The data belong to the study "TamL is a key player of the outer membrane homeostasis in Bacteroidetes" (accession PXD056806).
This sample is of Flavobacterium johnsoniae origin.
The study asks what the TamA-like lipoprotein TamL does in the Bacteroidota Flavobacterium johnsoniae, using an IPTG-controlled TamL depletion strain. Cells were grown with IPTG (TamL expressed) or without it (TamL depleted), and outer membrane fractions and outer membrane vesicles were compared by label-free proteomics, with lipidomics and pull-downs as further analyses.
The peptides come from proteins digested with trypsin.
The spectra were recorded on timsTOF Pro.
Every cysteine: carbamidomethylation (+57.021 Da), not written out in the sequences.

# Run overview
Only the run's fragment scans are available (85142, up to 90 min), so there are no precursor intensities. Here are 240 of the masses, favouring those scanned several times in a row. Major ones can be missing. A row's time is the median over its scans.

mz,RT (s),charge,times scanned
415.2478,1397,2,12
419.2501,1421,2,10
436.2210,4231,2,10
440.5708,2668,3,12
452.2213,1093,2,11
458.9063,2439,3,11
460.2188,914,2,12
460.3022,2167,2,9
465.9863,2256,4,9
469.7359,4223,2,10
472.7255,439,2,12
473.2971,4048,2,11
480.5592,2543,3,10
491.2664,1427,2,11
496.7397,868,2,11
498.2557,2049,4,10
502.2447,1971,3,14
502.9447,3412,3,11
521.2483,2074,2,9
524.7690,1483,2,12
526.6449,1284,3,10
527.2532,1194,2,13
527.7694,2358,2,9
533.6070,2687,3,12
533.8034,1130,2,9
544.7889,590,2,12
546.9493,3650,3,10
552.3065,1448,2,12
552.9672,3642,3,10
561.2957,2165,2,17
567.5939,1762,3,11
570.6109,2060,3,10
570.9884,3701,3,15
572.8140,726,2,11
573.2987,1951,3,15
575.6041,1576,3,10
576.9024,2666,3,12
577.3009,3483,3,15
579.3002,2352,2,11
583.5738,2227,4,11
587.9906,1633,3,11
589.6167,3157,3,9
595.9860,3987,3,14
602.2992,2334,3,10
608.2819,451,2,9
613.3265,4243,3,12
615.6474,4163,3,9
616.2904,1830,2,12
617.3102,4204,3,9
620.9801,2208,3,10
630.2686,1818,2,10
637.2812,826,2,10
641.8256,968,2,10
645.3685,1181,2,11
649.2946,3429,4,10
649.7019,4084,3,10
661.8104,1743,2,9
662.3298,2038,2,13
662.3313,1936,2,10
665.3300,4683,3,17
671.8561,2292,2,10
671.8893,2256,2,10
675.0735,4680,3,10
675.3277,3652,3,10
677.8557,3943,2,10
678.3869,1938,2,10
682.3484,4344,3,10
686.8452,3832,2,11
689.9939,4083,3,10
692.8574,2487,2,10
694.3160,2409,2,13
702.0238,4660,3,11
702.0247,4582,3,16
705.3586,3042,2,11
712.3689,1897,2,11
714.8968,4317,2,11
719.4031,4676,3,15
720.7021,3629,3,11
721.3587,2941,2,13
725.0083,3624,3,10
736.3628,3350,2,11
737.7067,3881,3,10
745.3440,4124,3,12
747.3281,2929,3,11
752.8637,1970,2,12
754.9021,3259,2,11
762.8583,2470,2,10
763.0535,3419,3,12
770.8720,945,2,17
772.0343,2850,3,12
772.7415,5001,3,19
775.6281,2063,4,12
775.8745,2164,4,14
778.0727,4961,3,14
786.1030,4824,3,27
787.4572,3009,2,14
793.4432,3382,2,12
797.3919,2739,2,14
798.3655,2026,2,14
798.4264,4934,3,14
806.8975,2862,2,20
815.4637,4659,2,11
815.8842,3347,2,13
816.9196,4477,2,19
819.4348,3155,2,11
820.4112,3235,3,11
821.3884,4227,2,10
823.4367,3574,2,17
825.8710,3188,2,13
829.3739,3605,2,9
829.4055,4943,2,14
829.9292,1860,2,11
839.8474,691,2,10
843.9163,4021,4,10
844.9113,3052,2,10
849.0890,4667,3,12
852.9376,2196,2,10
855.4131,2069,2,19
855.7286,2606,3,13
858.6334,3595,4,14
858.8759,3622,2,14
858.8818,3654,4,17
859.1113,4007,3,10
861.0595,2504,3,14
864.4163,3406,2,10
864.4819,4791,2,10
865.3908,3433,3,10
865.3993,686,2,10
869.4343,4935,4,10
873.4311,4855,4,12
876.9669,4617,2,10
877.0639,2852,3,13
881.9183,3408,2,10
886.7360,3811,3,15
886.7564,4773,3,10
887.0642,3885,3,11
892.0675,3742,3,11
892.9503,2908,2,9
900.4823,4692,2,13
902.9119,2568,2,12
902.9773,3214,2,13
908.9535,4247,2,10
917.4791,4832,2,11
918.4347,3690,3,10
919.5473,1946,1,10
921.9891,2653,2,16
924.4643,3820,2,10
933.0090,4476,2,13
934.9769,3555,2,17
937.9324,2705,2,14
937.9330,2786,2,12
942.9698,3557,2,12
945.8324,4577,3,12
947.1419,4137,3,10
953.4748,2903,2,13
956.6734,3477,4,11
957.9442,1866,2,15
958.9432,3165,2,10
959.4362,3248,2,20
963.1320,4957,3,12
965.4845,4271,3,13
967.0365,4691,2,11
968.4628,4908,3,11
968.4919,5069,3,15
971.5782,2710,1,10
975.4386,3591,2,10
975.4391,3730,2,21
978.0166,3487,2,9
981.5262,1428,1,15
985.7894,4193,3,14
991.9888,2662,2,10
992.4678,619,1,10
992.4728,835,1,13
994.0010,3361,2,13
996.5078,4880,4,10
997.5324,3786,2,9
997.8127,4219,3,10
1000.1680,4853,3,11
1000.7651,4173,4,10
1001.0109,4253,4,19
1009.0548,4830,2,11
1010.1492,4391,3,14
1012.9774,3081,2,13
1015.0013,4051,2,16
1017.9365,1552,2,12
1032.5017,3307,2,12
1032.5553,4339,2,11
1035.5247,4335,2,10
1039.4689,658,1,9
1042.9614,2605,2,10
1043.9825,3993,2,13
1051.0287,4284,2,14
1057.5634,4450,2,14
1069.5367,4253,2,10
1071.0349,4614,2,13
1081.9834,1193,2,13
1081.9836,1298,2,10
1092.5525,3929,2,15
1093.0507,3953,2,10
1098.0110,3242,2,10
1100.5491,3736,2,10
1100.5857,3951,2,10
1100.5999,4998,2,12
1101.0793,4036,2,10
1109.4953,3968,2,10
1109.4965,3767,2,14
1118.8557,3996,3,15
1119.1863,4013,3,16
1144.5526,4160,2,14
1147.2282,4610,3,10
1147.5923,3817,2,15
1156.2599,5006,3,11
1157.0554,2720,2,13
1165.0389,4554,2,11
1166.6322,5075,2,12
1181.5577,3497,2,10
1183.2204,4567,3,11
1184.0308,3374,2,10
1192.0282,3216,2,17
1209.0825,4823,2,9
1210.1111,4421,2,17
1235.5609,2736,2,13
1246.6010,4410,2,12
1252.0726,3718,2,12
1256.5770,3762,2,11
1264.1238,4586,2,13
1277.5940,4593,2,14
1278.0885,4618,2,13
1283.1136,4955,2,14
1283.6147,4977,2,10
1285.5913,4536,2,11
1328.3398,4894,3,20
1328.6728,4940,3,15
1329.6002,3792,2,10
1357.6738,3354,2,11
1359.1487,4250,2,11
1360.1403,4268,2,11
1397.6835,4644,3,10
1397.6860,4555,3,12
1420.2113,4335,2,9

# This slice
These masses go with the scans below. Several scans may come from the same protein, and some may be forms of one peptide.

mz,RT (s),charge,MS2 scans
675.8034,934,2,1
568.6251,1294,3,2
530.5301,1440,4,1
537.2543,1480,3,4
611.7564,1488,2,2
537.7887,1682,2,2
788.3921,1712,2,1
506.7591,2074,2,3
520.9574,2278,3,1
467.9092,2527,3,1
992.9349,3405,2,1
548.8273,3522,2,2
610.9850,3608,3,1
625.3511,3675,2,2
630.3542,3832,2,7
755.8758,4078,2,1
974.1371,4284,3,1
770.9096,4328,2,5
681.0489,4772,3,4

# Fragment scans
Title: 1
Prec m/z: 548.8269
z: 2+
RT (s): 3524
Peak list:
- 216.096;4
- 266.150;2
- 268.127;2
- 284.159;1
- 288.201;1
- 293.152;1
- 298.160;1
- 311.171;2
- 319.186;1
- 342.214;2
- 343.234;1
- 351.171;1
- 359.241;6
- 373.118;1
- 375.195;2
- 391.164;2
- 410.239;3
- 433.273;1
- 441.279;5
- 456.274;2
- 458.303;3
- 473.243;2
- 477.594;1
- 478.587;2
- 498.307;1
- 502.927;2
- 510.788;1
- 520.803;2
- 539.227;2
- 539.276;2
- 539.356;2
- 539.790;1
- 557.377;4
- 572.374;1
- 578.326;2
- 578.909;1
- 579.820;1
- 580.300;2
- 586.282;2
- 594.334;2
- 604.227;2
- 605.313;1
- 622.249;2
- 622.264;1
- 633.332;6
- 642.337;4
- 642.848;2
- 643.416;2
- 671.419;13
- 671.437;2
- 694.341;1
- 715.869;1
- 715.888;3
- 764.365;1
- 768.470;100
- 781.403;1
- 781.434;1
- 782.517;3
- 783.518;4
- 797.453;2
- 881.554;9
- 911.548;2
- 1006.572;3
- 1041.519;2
Ions assigned:
- 216.096: b2
- 288.201: y2
- 311.171: b3-H2O
- 342.214: y3-NH3
- 359.241: y3
- 410.239: internal-PNVV
- 441.279: y8(2+)
- 458.303: y4
- 498.307: y9(2+)
- 557.377: y5
- 671.419: y6
- 768.470: y7
- 881.554: y8
Top hit: TNLPNVVALR [0.99]

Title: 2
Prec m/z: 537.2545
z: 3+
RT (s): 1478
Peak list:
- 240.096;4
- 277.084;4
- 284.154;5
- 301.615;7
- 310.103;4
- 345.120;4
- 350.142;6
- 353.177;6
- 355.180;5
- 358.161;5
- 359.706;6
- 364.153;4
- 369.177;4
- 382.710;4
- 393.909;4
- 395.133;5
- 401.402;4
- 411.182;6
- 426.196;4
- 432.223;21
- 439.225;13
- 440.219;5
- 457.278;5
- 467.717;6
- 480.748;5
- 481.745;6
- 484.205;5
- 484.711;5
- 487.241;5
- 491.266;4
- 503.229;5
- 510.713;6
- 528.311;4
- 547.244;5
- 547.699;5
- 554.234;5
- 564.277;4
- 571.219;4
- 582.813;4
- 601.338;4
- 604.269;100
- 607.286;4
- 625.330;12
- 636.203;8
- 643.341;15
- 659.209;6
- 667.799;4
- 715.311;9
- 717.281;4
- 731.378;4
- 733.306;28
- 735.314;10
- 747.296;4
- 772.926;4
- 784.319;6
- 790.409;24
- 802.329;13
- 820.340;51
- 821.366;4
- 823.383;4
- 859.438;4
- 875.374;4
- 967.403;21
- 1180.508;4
Ions assigned:
- 364.153: internal-FSE
- 432.223: y3
- 439.225: b9(2+)
- 484.205: y8(2+)
- 484.711: y8(2+) isotope
- 547.244: y4
- 554.234: y10-H2O(2+)
- 604.269: y5
- 625.330: b7-H2O
- 643.341: b7
- 715.311: y6-H2O
- 733.306: y6
- 790.409: b8
- 802.329: y7-H2O
- 820.340: y7
- 859.438: b9-H2O
- 967.403: y8
Top hit: GKEGIASFSEGDEQR [0.90]

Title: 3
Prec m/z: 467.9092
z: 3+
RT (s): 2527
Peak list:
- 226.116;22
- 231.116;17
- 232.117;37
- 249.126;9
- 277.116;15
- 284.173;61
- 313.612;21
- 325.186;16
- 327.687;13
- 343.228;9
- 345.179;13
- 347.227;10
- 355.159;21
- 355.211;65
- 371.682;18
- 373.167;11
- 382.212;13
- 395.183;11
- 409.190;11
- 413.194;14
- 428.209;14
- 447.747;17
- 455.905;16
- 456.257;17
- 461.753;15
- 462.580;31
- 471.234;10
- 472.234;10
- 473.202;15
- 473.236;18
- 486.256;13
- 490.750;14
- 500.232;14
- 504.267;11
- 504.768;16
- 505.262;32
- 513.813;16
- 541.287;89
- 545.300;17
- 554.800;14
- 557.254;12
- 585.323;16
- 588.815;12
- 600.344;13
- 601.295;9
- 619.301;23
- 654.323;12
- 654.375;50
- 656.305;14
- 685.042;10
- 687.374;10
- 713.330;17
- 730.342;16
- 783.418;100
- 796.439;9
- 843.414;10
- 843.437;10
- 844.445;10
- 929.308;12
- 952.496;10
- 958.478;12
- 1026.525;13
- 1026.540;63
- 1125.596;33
Ions assigned:
- 249.126: a2
- 277.116: b2
- 284.173: y2
- 327.687: y5(2+)
- 355.211: y3
- 395.183: internal-WAH
- 447.747: y7-NH3(2+)
- 456.257: y7(2+)
- 473.202: b4-H2O
- 486.256: internal-DKEL
- 504.768: y8-H2O(2+)
- 505.262: y8-NH3(2+)
- 541.287: y4
- 554.800: y9-NH3(2+)
- 601.295: b5-H2O
- 619.301: b5
- 654.375: y5
- 730.342: b6-H2O
- 783.418: y6
- 843.414: b7-H2O
- 1026.540: y8
- 1125.596: y9
Top hit: EFVDKELWAHK [0.99]

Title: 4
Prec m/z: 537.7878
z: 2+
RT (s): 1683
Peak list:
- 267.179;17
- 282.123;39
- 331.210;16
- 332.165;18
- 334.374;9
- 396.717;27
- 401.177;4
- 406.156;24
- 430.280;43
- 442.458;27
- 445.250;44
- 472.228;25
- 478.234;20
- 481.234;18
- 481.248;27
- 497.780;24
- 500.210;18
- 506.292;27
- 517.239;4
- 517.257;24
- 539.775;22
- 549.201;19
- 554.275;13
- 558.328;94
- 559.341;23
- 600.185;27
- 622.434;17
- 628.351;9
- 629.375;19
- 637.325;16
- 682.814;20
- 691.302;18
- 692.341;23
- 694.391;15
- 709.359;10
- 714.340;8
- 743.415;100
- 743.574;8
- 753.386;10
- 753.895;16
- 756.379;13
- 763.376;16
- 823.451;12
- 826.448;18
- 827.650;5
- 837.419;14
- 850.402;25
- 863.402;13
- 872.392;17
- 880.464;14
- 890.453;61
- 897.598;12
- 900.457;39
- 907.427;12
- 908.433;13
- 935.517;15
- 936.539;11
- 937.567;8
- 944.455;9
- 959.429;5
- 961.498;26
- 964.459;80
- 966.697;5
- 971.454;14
Ions assigned:
- 331.210: y3
- 332.165: b3
- 445.250: y4
- 481.248: y9(2+)
- 500.210: b5-NH3
- 517.239: b5
- 558.328: y5
- 629.375: y6
- 743.415: y7
- 826.448: y8-CH4SO
- 890.453: y8
- 900.457: b9
- 944.455: y9-NH3
- 961.498: y9
Top hit: IAM(+15.99)NALNVGR [0.99]

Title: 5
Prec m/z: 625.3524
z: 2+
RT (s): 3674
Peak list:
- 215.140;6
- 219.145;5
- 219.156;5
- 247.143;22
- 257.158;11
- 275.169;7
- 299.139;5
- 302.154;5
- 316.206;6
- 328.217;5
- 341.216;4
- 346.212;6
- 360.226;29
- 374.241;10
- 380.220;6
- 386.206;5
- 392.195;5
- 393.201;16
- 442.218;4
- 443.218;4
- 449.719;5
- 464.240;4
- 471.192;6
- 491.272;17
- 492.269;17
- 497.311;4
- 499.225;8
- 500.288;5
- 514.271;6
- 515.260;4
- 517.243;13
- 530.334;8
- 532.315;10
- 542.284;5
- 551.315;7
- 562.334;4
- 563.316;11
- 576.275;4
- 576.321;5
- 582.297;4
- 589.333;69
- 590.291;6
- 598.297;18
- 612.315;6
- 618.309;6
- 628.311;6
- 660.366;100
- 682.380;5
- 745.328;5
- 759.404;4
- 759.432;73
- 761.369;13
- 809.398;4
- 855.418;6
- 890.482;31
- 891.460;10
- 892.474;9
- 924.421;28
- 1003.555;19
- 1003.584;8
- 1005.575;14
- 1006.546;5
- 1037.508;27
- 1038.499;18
Ions assigned:
- 219.145: a2
- 247.143: b2
- 257.158: y2-H2O
- 275.169: y2
- 302.154: internal-MVA
- 360.226: b3
- 374.241: y3
- 380.220: y8(2+)
- 491.272: b4
- 532.315: y5
- 589.333: y6
- 660.366: y7
- 759.432: y8
- 890.482: y9
- 1003.555: y10
Top hit: VFLMVAGSAVQK [0.99]

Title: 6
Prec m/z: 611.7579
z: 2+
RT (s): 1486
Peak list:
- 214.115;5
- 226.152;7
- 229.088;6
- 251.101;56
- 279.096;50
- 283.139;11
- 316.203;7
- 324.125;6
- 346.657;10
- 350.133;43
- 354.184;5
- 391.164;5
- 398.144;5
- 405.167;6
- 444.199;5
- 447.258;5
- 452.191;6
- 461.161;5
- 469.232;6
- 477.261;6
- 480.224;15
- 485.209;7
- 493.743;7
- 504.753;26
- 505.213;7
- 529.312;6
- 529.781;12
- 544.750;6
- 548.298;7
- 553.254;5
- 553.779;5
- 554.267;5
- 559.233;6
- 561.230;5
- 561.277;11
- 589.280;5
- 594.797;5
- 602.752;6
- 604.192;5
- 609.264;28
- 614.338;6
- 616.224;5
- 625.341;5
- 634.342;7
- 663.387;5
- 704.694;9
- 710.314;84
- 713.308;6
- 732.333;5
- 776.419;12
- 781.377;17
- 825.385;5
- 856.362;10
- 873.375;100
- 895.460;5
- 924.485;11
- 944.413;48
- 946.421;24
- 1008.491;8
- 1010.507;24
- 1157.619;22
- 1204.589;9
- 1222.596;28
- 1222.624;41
Ions assigned:
- 251.101: a2
- 279.096: b2
- 346.657: y6-H2O(2+)
- 350.133: b3
- 480.224: y4
- 602.752: precursor-H2O(2+)
- 609.264: y5
- 710.314: y6
- 873.375: y7
- 944.413: y8
Top hit: DYAYTESSMR [0.75]; else DYAYTEASM(+15.99)R [0.25]
The fragments do not clearly separate these candidates.

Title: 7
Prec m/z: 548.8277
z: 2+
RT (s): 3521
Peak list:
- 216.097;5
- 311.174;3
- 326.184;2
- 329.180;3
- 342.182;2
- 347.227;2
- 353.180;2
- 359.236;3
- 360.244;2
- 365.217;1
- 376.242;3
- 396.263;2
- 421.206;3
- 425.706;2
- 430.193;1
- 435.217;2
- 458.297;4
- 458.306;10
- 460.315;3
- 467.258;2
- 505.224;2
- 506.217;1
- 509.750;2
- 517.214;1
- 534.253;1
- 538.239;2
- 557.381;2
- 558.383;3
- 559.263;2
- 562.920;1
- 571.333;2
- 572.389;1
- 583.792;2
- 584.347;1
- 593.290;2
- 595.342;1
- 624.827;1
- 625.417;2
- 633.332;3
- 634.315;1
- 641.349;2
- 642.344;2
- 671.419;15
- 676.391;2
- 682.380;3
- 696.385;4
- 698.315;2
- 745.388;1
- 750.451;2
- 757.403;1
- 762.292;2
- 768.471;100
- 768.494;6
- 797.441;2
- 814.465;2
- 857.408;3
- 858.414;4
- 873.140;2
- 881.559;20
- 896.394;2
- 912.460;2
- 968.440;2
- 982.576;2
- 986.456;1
The same precursor as scan 1 and at about the same time. Recurring here: scan 1's b2, y3, y4, y5, y6, y7 and y8.
Ions assigned:
- 216.097: b2
- 311.174: b3-H2O
- 329.180: b3
- 359.236: y3
- 458.306: y4
- 557.381: y5
- 671.419: y6
- 768.471: y7
- 881.559: y8
Top hit: TNLPNVVALR [0.99]

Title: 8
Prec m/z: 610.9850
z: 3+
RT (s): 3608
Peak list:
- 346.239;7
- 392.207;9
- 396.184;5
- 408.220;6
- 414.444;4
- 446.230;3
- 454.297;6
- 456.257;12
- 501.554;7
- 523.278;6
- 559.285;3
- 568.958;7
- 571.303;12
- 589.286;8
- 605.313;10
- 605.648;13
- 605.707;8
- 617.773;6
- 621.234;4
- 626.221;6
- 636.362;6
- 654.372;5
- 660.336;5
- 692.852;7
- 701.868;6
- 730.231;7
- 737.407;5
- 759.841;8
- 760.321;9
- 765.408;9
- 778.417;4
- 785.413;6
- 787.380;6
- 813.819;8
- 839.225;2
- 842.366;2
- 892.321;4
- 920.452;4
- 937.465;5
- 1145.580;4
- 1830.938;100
Ions assigned:
- 392.207: y6(2+)
- 456.257: y7(2+)
- 523.278: y4-H2O
- 589.286: b10(2+)
- 605.313: precursor-NH3(3+)
- 605.648: precursor-NH3(3+) isotope
- 654.372: y5
- 692.852: y11-NH3(2+)
- 765.408: y12(2+)
- 1830.938: precursor
Top hit: DSVKEFVDKELWAHK [0.90]

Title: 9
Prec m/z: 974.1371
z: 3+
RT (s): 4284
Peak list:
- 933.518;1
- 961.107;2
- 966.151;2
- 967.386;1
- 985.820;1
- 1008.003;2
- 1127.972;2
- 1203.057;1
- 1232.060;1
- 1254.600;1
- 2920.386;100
Ions assigned:
- 933.518: y8
- 2920.386: precursor
Top hit: EAEGTSHQEAELKGVEEYAIECSILK [0.60]

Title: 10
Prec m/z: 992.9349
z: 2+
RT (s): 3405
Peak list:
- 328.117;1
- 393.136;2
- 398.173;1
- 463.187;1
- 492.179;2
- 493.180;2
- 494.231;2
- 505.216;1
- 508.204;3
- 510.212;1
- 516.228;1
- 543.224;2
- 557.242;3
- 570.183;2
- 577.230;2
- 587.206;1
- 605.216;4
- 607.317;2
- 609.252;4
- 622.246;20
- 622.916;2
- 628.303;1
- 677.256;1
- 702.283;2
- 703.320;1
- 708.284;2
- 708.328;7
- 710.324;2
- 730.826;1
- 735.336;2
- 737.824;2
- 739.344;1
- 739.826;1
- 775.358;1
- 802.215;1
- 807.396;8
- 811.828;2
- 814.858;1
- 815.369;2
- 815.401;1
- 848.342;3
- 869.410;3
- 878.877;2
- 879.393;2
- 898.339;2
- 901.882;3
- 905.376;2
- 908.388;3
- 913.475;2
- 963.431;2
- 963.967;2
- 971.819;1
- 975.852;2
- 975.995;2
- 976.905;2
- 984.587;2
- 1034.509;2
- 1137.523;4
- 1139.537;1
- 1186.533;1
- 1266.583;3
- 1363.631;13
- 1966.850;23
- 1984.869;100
Ions assigned:
- 328.117: b3-NH3
- 494.231: y4
- 508.204: b4
- 557.242: internal-PEGCI
- 605.216: b5-NH3
- 609.252: y5
- 622.246: b5
- 702.283: b6-NH3
- 708.328: y6
- 730.826: y13-NH3(2+)
- 739.344: y13(2+)
- 807.396: y7
- 848.342: b7
- 905.376: b8
- 1137.523: y10
- 1266.583: y11
- 1363.631: y12
- 1984.869: precursor
Top hit: QTDYNPEGCIVVDSMEK [0.99]

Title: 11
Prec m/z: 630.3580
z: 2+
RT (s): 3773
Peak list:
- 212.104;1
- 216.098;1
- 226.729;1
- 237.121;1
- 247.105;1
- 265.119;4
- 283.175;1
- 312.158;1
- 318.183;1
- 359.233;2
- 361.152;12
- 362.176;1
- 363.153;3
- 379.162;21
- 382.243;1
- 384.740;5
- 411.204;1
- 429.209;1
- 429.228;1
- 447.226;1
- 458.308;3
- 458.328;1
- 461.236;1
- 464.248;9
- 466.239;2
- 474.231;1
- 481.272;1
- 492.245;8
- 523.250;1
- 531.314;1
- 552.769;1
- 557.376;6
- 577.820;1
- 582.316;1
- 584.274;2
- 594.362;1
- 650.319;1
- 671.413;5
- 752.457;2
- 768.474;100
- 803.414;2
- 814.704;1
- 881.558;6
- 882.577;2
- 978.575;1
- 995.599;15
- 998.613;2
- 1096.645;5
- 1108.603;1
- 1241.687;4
Against scan 7, this peptide measures about 163.06 Da heavier. Recurring here: scan 7's y4, y5, y6, y7 and y8. Shifted by that mass: scan 7's b2 to 379.162 (b3 here), b3 to 492.245 (b4 here).
Ions assigned:
- 212.104: internal-PN
- 216.098: internal-TN
- 237.121: a2
- 247.105: b2-H2O
- 265.119: b2
- 361.152: b3-H2O
- 379.162: b3
- 384.740: y7(2+)
- 458.308: y4
- 464.248: a4
- 474.231: b4-H2O
- 492.245: b4
- 557.376: y5
- 594.362: internal-PNVVAL
- 671.413: y6
- 768.474: y7
- 881.558: y8
- 978.575: y9-NH3
- 995.599: y9
- 1096.645: y10
Top hit: YTNLPNVVALR [0.99]

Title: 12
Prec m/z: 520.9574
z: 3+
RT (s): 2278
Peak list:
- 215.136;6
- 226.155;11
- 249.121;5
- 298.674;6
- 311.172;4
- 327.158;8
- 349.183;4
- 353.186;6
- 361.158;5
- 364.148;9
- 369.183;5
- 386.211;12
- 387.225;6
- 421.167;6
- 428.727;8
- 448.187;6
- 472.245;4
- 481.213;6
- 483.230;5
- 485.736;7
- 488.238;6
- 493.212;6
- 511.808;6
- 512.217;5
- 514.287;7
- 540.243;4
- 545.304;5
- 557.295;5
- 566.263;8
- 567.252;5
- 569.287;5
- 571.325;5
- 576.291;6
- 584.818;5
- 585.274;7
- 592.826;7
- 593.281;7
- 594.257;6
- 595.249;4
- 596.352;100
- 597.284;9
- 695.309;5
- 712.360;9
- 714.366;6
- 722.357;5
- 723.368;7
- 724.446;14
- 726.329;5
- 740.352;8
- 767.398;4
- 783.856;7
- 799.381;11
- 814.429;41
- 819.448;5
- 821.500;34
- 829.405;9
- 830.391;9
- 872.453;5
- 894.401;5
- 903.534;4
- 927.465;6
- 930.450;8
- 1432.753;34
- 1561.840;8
Ions assigned:
- 298.674: y5(2+)
- 364.148: internal-FES
- 369.183: y3-NH3
- 386.211: y3
- 592.826: y10(2+)
- 593.281: b5
- 596.352: y5
- 712.360: a6
- 722.357: b6-H2O
- 724.446: y6
- 740.352: b6
- 821.500: y7
- 1432.753: y12
Top hit: KTFESFPKPLPNR [0.99]

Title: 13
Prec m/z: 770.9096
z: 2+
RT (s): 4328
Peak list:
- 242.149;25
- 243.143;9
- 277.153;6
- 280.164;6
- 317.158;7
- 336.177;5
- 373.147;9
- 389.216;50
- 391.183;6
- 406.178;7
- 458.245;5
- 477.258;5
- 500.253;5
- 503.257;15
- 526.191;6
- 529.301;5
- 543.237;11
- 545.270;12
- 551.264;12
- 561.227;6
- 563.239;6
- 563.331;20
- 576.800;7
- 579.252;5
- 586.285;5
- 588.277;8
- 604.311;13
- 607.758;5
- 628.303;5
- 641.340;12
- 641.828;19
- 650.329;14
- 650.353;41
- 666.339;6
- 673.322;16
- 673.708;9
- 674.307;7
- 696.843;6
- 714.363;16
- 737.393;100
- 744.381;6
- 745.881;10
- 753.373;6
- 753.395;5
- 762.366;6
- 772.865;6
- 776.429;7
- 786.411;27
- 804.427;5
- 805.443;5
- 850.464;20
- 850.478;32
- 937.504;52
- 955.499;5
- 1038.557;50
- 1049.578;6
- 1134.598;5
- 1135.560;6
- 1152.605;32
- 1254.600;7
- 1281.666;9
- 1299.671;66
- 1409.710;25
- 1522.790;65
Ions assigned:
- 242.149: b2
- 389.216: b3
- 503.257: b4
- 563.331: y5
- 576.800: y11(2+)
- 604.311: b5
- 641.340: y12-H2O(2+)
- 641.828: y12-NH3(2+)
- 650.329: y12(2+)
- 650.353: y6
- 673.322: b6-H2O
- 674.307: b6-NH3
- 714.363: y13(2+)
- 737.393: y7
- 776.429: a7
- 786.411: b7-H2O
- 804.427: b7
- 850.478: y8
- 937.504: y9
- 1038.557: y10
- 1134.598: y11-H2O
- 1135.560: y11-NH3
- 1152.605: y11
- 1281.666: y12-H2O
- 1299.671: y12
- 1409.710: y13-H2O
Top hit: IQFNTSISSFGAIR [0.99]

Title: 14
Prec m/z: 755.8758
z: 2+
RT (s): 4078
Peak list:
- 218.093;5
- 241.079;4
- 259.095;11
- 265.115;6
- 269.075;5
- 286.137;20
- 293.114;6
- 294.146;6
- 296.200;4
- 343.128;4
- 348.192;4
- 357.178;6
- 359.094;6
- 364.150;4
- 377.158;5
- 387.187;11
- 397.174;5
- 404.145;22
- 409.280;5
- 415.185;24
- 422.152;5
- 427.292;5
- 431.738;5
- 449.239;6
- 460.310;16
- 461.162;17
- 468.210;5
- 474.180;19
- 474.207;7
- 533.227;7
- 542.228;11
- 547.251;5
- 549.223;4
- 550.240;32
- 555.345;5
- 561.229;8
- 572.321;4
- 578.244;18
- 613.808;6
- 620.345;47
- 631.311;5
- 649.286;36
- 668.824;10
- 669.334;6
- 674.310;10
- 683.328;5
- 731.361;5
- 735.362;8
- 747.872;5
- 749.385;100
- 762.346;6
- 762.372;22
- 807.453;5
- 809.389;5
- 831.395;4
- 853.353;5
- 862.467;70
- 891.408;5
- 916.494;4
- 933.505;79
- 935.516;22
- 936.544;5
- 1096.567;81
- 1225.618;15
Ions assigned:
- 286.137: b3
- 293.114: internal-EY
- 348.192: internal-YAI
- 364.150: internal-EYA
- 387.187: a4
- 397.174: b4-H2O
- 404.145: internal-EEY-H2O
- 415.185: b4
- 422.152: internal-EEY
- 431.738: y7(2+)
- 460.310: y4
- 578.244: b5
- 620.345: y5
- 649.286: b6
- 668.824: y11-H2O(2+)
- 749.385: y6
- 762.372: b7
- 862.467: y7
- 891.408: b8
- 916.494: y8-NH3
- 933.505: y8
- 1096.567: y9
- 1225.618: y10
Top hit: GVEEYAIECSILK [0.99]

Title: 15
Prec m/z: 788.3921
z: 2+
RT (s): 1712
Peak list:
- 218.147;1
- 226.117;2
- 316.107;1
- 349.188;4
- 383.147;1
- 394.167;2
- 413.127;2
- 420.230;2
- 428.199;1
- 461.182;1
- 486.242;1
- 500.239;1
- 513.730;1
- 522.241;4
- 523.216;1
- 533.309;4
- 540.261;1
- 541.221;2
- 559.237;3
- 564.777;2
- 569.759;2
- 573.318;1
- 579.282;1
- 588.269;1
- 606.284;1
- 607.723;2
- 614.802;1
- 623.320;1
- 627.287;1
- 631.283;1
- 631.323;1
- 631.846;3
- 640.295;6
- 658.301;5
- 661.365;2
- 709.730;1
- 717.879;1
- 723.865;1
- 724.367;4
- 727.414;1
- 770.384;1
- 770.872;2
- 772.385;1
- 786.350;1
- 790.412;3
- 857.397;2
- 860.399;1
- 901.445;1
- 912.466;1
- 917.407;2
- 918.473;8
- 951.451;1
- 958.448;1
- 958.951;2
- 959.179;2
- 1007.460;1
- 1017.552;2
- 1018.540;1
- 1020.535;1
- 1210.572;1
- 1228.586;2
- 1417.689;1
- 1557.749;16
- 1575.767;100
Ions assigned:
- 218.147: y2
- 349.188: y3
- 413.127: b4-H2O
- 420.230: y4
- 513.730: b9-NH3(2+)
- 522.241: b9(2+)
- 533.309: y5
- 541.221: b5-H2O
- 559.237: b5
- 573.318: y10(2+)
- 640.295: b6-H2O
- 658.301: b6
- 661.365: y6
- 723.865: y13(2+)
- 786.350: b7
- 790.412: y7
- 901.445: y8-NH3
- 918.473: y8
- 1017.552: y9
- 1210.572: b11-NH3
- 1575.767: precursor
Top hit: EGEDKVQEQIAMAK [0.99]

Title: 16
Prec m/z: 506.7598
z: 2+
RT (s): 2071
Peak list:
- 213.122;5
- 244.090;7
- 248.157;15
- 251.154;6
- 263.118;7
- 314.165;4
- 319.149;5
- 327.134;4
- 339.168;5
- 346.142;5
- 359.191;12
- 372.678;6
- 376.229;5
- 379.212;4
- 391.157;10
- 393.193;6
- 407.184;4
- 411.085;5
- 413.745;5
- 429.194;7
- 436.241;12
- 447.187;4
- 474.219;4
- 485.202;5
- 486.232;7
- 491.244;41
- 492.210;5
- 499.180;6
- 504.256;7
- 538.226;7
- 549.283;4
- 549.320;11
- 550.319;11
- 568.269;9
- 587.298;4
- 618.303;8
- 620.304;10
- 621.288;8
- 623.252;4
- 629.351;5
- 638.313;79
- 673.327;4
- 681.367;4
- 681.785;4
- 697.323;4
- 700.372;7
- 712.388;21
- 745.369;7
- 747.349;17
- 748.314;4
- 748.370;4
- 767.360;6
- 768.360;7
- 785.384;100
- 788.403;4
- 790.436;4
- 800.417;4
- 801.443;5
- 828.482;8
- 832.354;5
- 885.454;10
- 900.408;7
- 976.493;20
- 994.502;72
Ions assigned:
- 244.090: internal-NE
- 248.157: y2
- 359.191: y3-H2O
- 391.157: internal-FNE
- 393.193: y6(2+)
- 474.219: y4-NH3
- 491.244: y4
- 492.210: internal-FNET
- 504.256: b4-H2O
- 538.226: internal-FFNE
- 618.303: b5-H2O
- 620.304: y5-H2O
- 621.288: y5-NH3
- 638.313: y5
- 747.349: b6-H2O
- 767.360: y6-H2O
- 768.360: y6-NH3
- 785.384: y6
Top hit: QVFFNETK [0.99]

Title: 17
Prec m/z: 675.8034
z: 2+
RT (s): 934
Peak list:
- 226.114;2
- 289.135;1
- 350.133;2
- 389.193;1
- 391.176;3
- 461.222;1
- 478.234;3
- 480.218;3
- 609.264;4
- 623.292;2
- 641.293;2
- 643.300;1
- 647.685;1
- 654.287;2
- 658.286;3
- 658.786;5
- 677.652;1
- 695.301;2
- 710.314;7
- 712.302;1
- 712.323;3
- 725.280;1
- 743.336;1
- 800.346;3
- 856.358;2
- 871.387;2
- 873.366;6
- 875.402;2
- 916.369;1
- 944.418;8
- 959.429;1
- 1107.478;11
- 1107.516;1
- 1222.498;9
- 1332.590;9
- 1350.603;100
Ions assigned:
- 226.114: b2-H2O
- 289.135: y2-NH3
- 350.133: internal-DYA
- 478.234: b4
- 480.218: y4
- 609.264: y5
- 623.292: b5-H2O
- 641.293: b5
- 710.314: y6
- 856.358: y7-NH3
- 871.387: b7
- 873.366: y7
- 944.418: y8
- 1107.478: y9
- 1222.498: y10
- 1350.603: precursor
Top hit: KDYAYTESSMR [0.80]; else KDYAYTEASM(+15.99)R [0.20]
The fragments do not clearly separate these candidates.

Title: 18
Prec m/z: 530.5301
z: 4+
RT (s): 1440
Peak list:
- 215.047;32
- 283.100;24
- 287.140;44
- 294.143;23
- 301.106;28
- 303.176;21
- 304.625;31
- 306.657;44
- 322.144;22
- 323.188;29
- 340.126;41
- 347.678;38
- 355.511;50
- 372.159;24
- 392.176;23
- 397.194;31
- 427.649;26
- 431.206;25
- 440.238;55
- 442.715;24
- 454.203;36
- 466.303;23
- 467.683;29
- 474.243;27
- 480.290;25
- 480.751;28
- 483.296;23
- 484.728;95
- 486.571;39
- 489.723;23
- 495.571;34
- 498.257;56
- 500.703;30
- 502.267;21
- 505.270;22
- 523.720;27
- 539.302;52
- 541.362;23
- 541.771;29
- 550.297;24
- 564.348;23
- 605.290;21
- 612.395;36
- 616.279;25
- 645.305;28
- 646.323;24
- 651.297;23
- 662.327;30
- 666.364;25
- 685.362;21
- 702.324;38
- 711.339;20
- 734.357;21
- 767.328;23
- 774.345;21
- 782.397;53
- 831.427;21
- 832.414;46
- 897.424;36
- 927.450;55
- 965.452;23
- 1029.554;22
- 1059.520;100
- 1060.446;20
Ions assigned:
- 303.176: y3
- 440.238: y4
- 466.303: b5-NH3
- 480.751: y19(4+)
- 484.728: y9(2+)
- 539.302: y5
- 662.327: y12(2+)
- 782.397: y7
- 831.427: b17-H2O(2+)
- 897.424: y8
Top hit: AKVIAGAANNQLADENVHGAR [0.90]

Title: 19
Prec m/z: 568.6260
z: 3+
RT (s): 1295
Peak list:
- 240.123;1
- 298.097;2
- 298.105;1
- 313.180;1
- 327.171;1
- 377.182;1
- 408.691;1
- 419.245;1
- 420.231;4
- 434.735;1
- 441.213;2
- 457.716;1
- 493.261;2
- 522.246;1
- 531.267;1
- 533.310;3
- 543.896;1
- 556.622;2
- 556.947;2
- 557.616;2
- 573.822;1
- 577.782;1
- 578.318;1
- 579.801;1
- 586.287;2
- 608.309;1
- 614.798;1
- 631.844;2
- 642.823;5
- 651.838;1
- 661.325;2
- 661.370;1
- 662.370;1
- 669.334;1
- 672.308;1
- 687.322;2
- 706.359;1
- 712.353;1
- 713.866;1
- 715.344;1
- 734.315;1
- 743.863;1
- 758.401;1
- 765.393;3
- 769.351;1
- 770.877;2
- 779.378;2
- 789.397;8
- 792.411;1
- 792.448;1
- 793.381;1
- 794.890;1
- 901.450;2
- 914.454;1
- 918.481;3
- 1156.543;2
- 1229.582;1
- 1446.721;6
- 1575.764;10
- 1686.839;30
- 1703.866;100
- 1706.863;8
Relative to scan 15, the neutral mass is about 128.09 Da heavier. Shared peaks include that scan's y4, y5 and y6. Moved by the same mass, divided by the ion's charge: scan 15's b5 to 687.322 (b6 here), b7 to 914.454 (b8 here), b9(2+) to 586.287 (b10(2+) here).
Ions assigned:
- 420.231: y4
- 522.246: b9(2+)
- 533.310: y5
- 586.287: b10(2+)
- 642.823: b11(2+)
- 661.370: y6
- 669.334: b12-H2O(2+)
- 687.322: b6
- 715.344: y13-NH3(2+)
- 743.863: b13(2+)
- 770.877: b14-NH3(2+)
- 779.378: b14(2+)
- 901.450: y8-NH3
- 914.454: b8
- 1446.721: y13
- 1575.764: y14
- 1703.866: precursor
Top hit: KEGEDKVQEQIAMAK [0.99]

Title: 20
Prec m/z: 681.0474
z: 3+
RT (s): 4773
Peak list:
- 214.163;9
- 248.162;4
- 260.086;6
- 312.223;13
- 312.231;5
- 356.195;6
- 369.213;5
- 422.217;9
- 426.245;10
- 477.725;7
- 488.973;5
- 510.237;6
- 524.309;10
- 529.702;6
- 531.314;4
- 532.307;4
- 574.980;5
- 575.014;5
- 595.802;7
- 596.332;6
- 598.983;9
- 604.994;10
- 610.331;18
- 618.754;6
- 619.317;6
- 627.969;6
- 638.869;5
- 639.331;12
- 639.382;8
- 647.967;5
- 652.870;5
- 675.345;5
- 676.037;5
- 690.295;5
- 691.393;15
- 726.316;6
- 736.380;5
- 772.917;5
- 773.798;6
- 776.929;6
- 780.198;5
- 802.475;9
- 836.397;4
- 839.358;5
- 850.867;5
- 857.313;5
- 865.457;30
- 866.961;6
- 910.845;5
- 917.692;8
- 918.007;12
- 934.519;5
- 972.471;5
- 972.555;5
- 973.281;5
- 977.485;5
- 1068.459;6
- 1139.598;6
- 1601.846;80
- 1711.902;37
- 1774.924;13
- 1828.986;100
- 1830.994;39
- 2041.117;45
Ions assigned:
- 248.162: y2
- 312.231: b3
- 356.195: internal-QGIG
- 426.245: y7(2+)
- 524.309: y4
- 610.331: y11-H2O(2+)
- 639.331: y5
- 772.917: y14(2+)
- 865.457: y16(2+)
- 934.519: y8-H2O
- 1601.846: y15
- 1711.902: y16-H2O
- 1828.986: y17
- 2041.117: precursor
Top hit: VLVQGIGHVGETLVDYLTK [0.90]

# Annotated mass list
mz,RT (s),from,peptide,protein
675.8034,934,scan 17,KDYAYTESSMR (uncertain),"Acyl-CoA dehydrogenase domain protein (A5FAM0), if the peptide is right"
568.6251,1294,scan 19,KEGEDKVQEQIAMAK,Acyl-CoA dehydrogenase domain protein (A5FAM0)
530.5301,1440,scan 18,AKVIAGAANNQLADENVHGAR,Leucine dehydrogenase (A0A1M5PV76)
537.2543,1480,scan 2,GKEGIASFSEGDEQR,Acyl-CoA dehydrogenase domain protein (A5FAM0)
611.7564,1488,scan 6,DYAYTESSMR (uncertain),"Acyl-CoA dehydrogenase domain protein (A5FAM0), if the peptide is right"
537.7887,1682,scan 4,IAM(+15.99)NALNVGR,Acyl-CoA dehydrogenase domain protein (A5FAM0)
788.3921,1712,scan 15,EGEDKVQEQIAMAK,Acyl-CoA dehydrogenase domain protein (A5FAM0)
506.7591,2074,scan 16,QVFFNETK,Acyl-CoA dehydrogenase domain protein (A5FAM0)
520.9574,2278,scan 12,KTFESFPKPLPNR,Dihydrofolate reductase (A0A1M6QVM8)
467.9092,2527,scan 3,EFVDKELWAHK,Acyl-CoA dehydrogenase domain protein (A5FAM0)
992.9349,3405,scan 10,QTDYNPEGCIVVDSMEK,Dihydrofolate reductase (A0A1M6QVM8)
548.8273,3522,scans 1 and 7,TNLPNVVALR,Acyl-CoA dehydrogenase domain protein (A5FAM0)
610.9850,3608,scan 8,DSVKEFVDKELWAHK,Acyl-CoA dehydrogenase domain protein (A5FAM0)
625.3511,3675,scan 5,VFLMVAGSAVQK,Acyl-CoA dehydrogenase domain protein (A5FAM0)
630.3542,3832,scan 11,YTNLPNVVALR,Acyl-CoA dehydrogenase domain protein (A5FAM0)
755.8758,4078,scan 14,GVEEYAIECSILK,Acyl-CoA dehydrogenase domain protein (A5FAM0)
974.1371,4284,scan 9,EAEGTSHQEAELKGVEEYAIECSILK (uncertain),"Acyl-CoA dehydrogenase domain protein (A5FAM0), if the peptide is right"
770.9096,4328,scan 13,IQFNTSISSFGAIR,Acyl-CoA dehydrogenase domain protein (A5FAM0)
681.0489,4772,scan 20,VLVQGIGHVGETLVDYLTK,Leucine dehydrogenase (A0A1M5PV76)

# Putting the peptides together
- Scans 1, 2, 3, 4, 5, 7, 8, 11, 13, 14, 15, 16 and 19: 12 peptides of Acyl-CoA dehydrogenase domain protein (Fjoh_4756, A5FAM0). These scans cover residues 40-54, 238-245, 261-270, 296-309, 354-366, 473-484, 522-536, 550-564 and 576-586 of its 601 residues. Scans 6, 9 and 17 may belong here too.
- Scans 10 and 12: 2 peptides of Dihydrofolate reductase (SAMN05444388_101473, A0A1M6QVM8). These scans cover residues 45-57 and 65-81 of its 160 residues.
- Scans 18 and 20: 2 peptides of Leucine dehydrogenase (SAMN05444388_10660, A0A1M5PV76). These scans cover residues 215-233 and 292-312 of its 393 residues.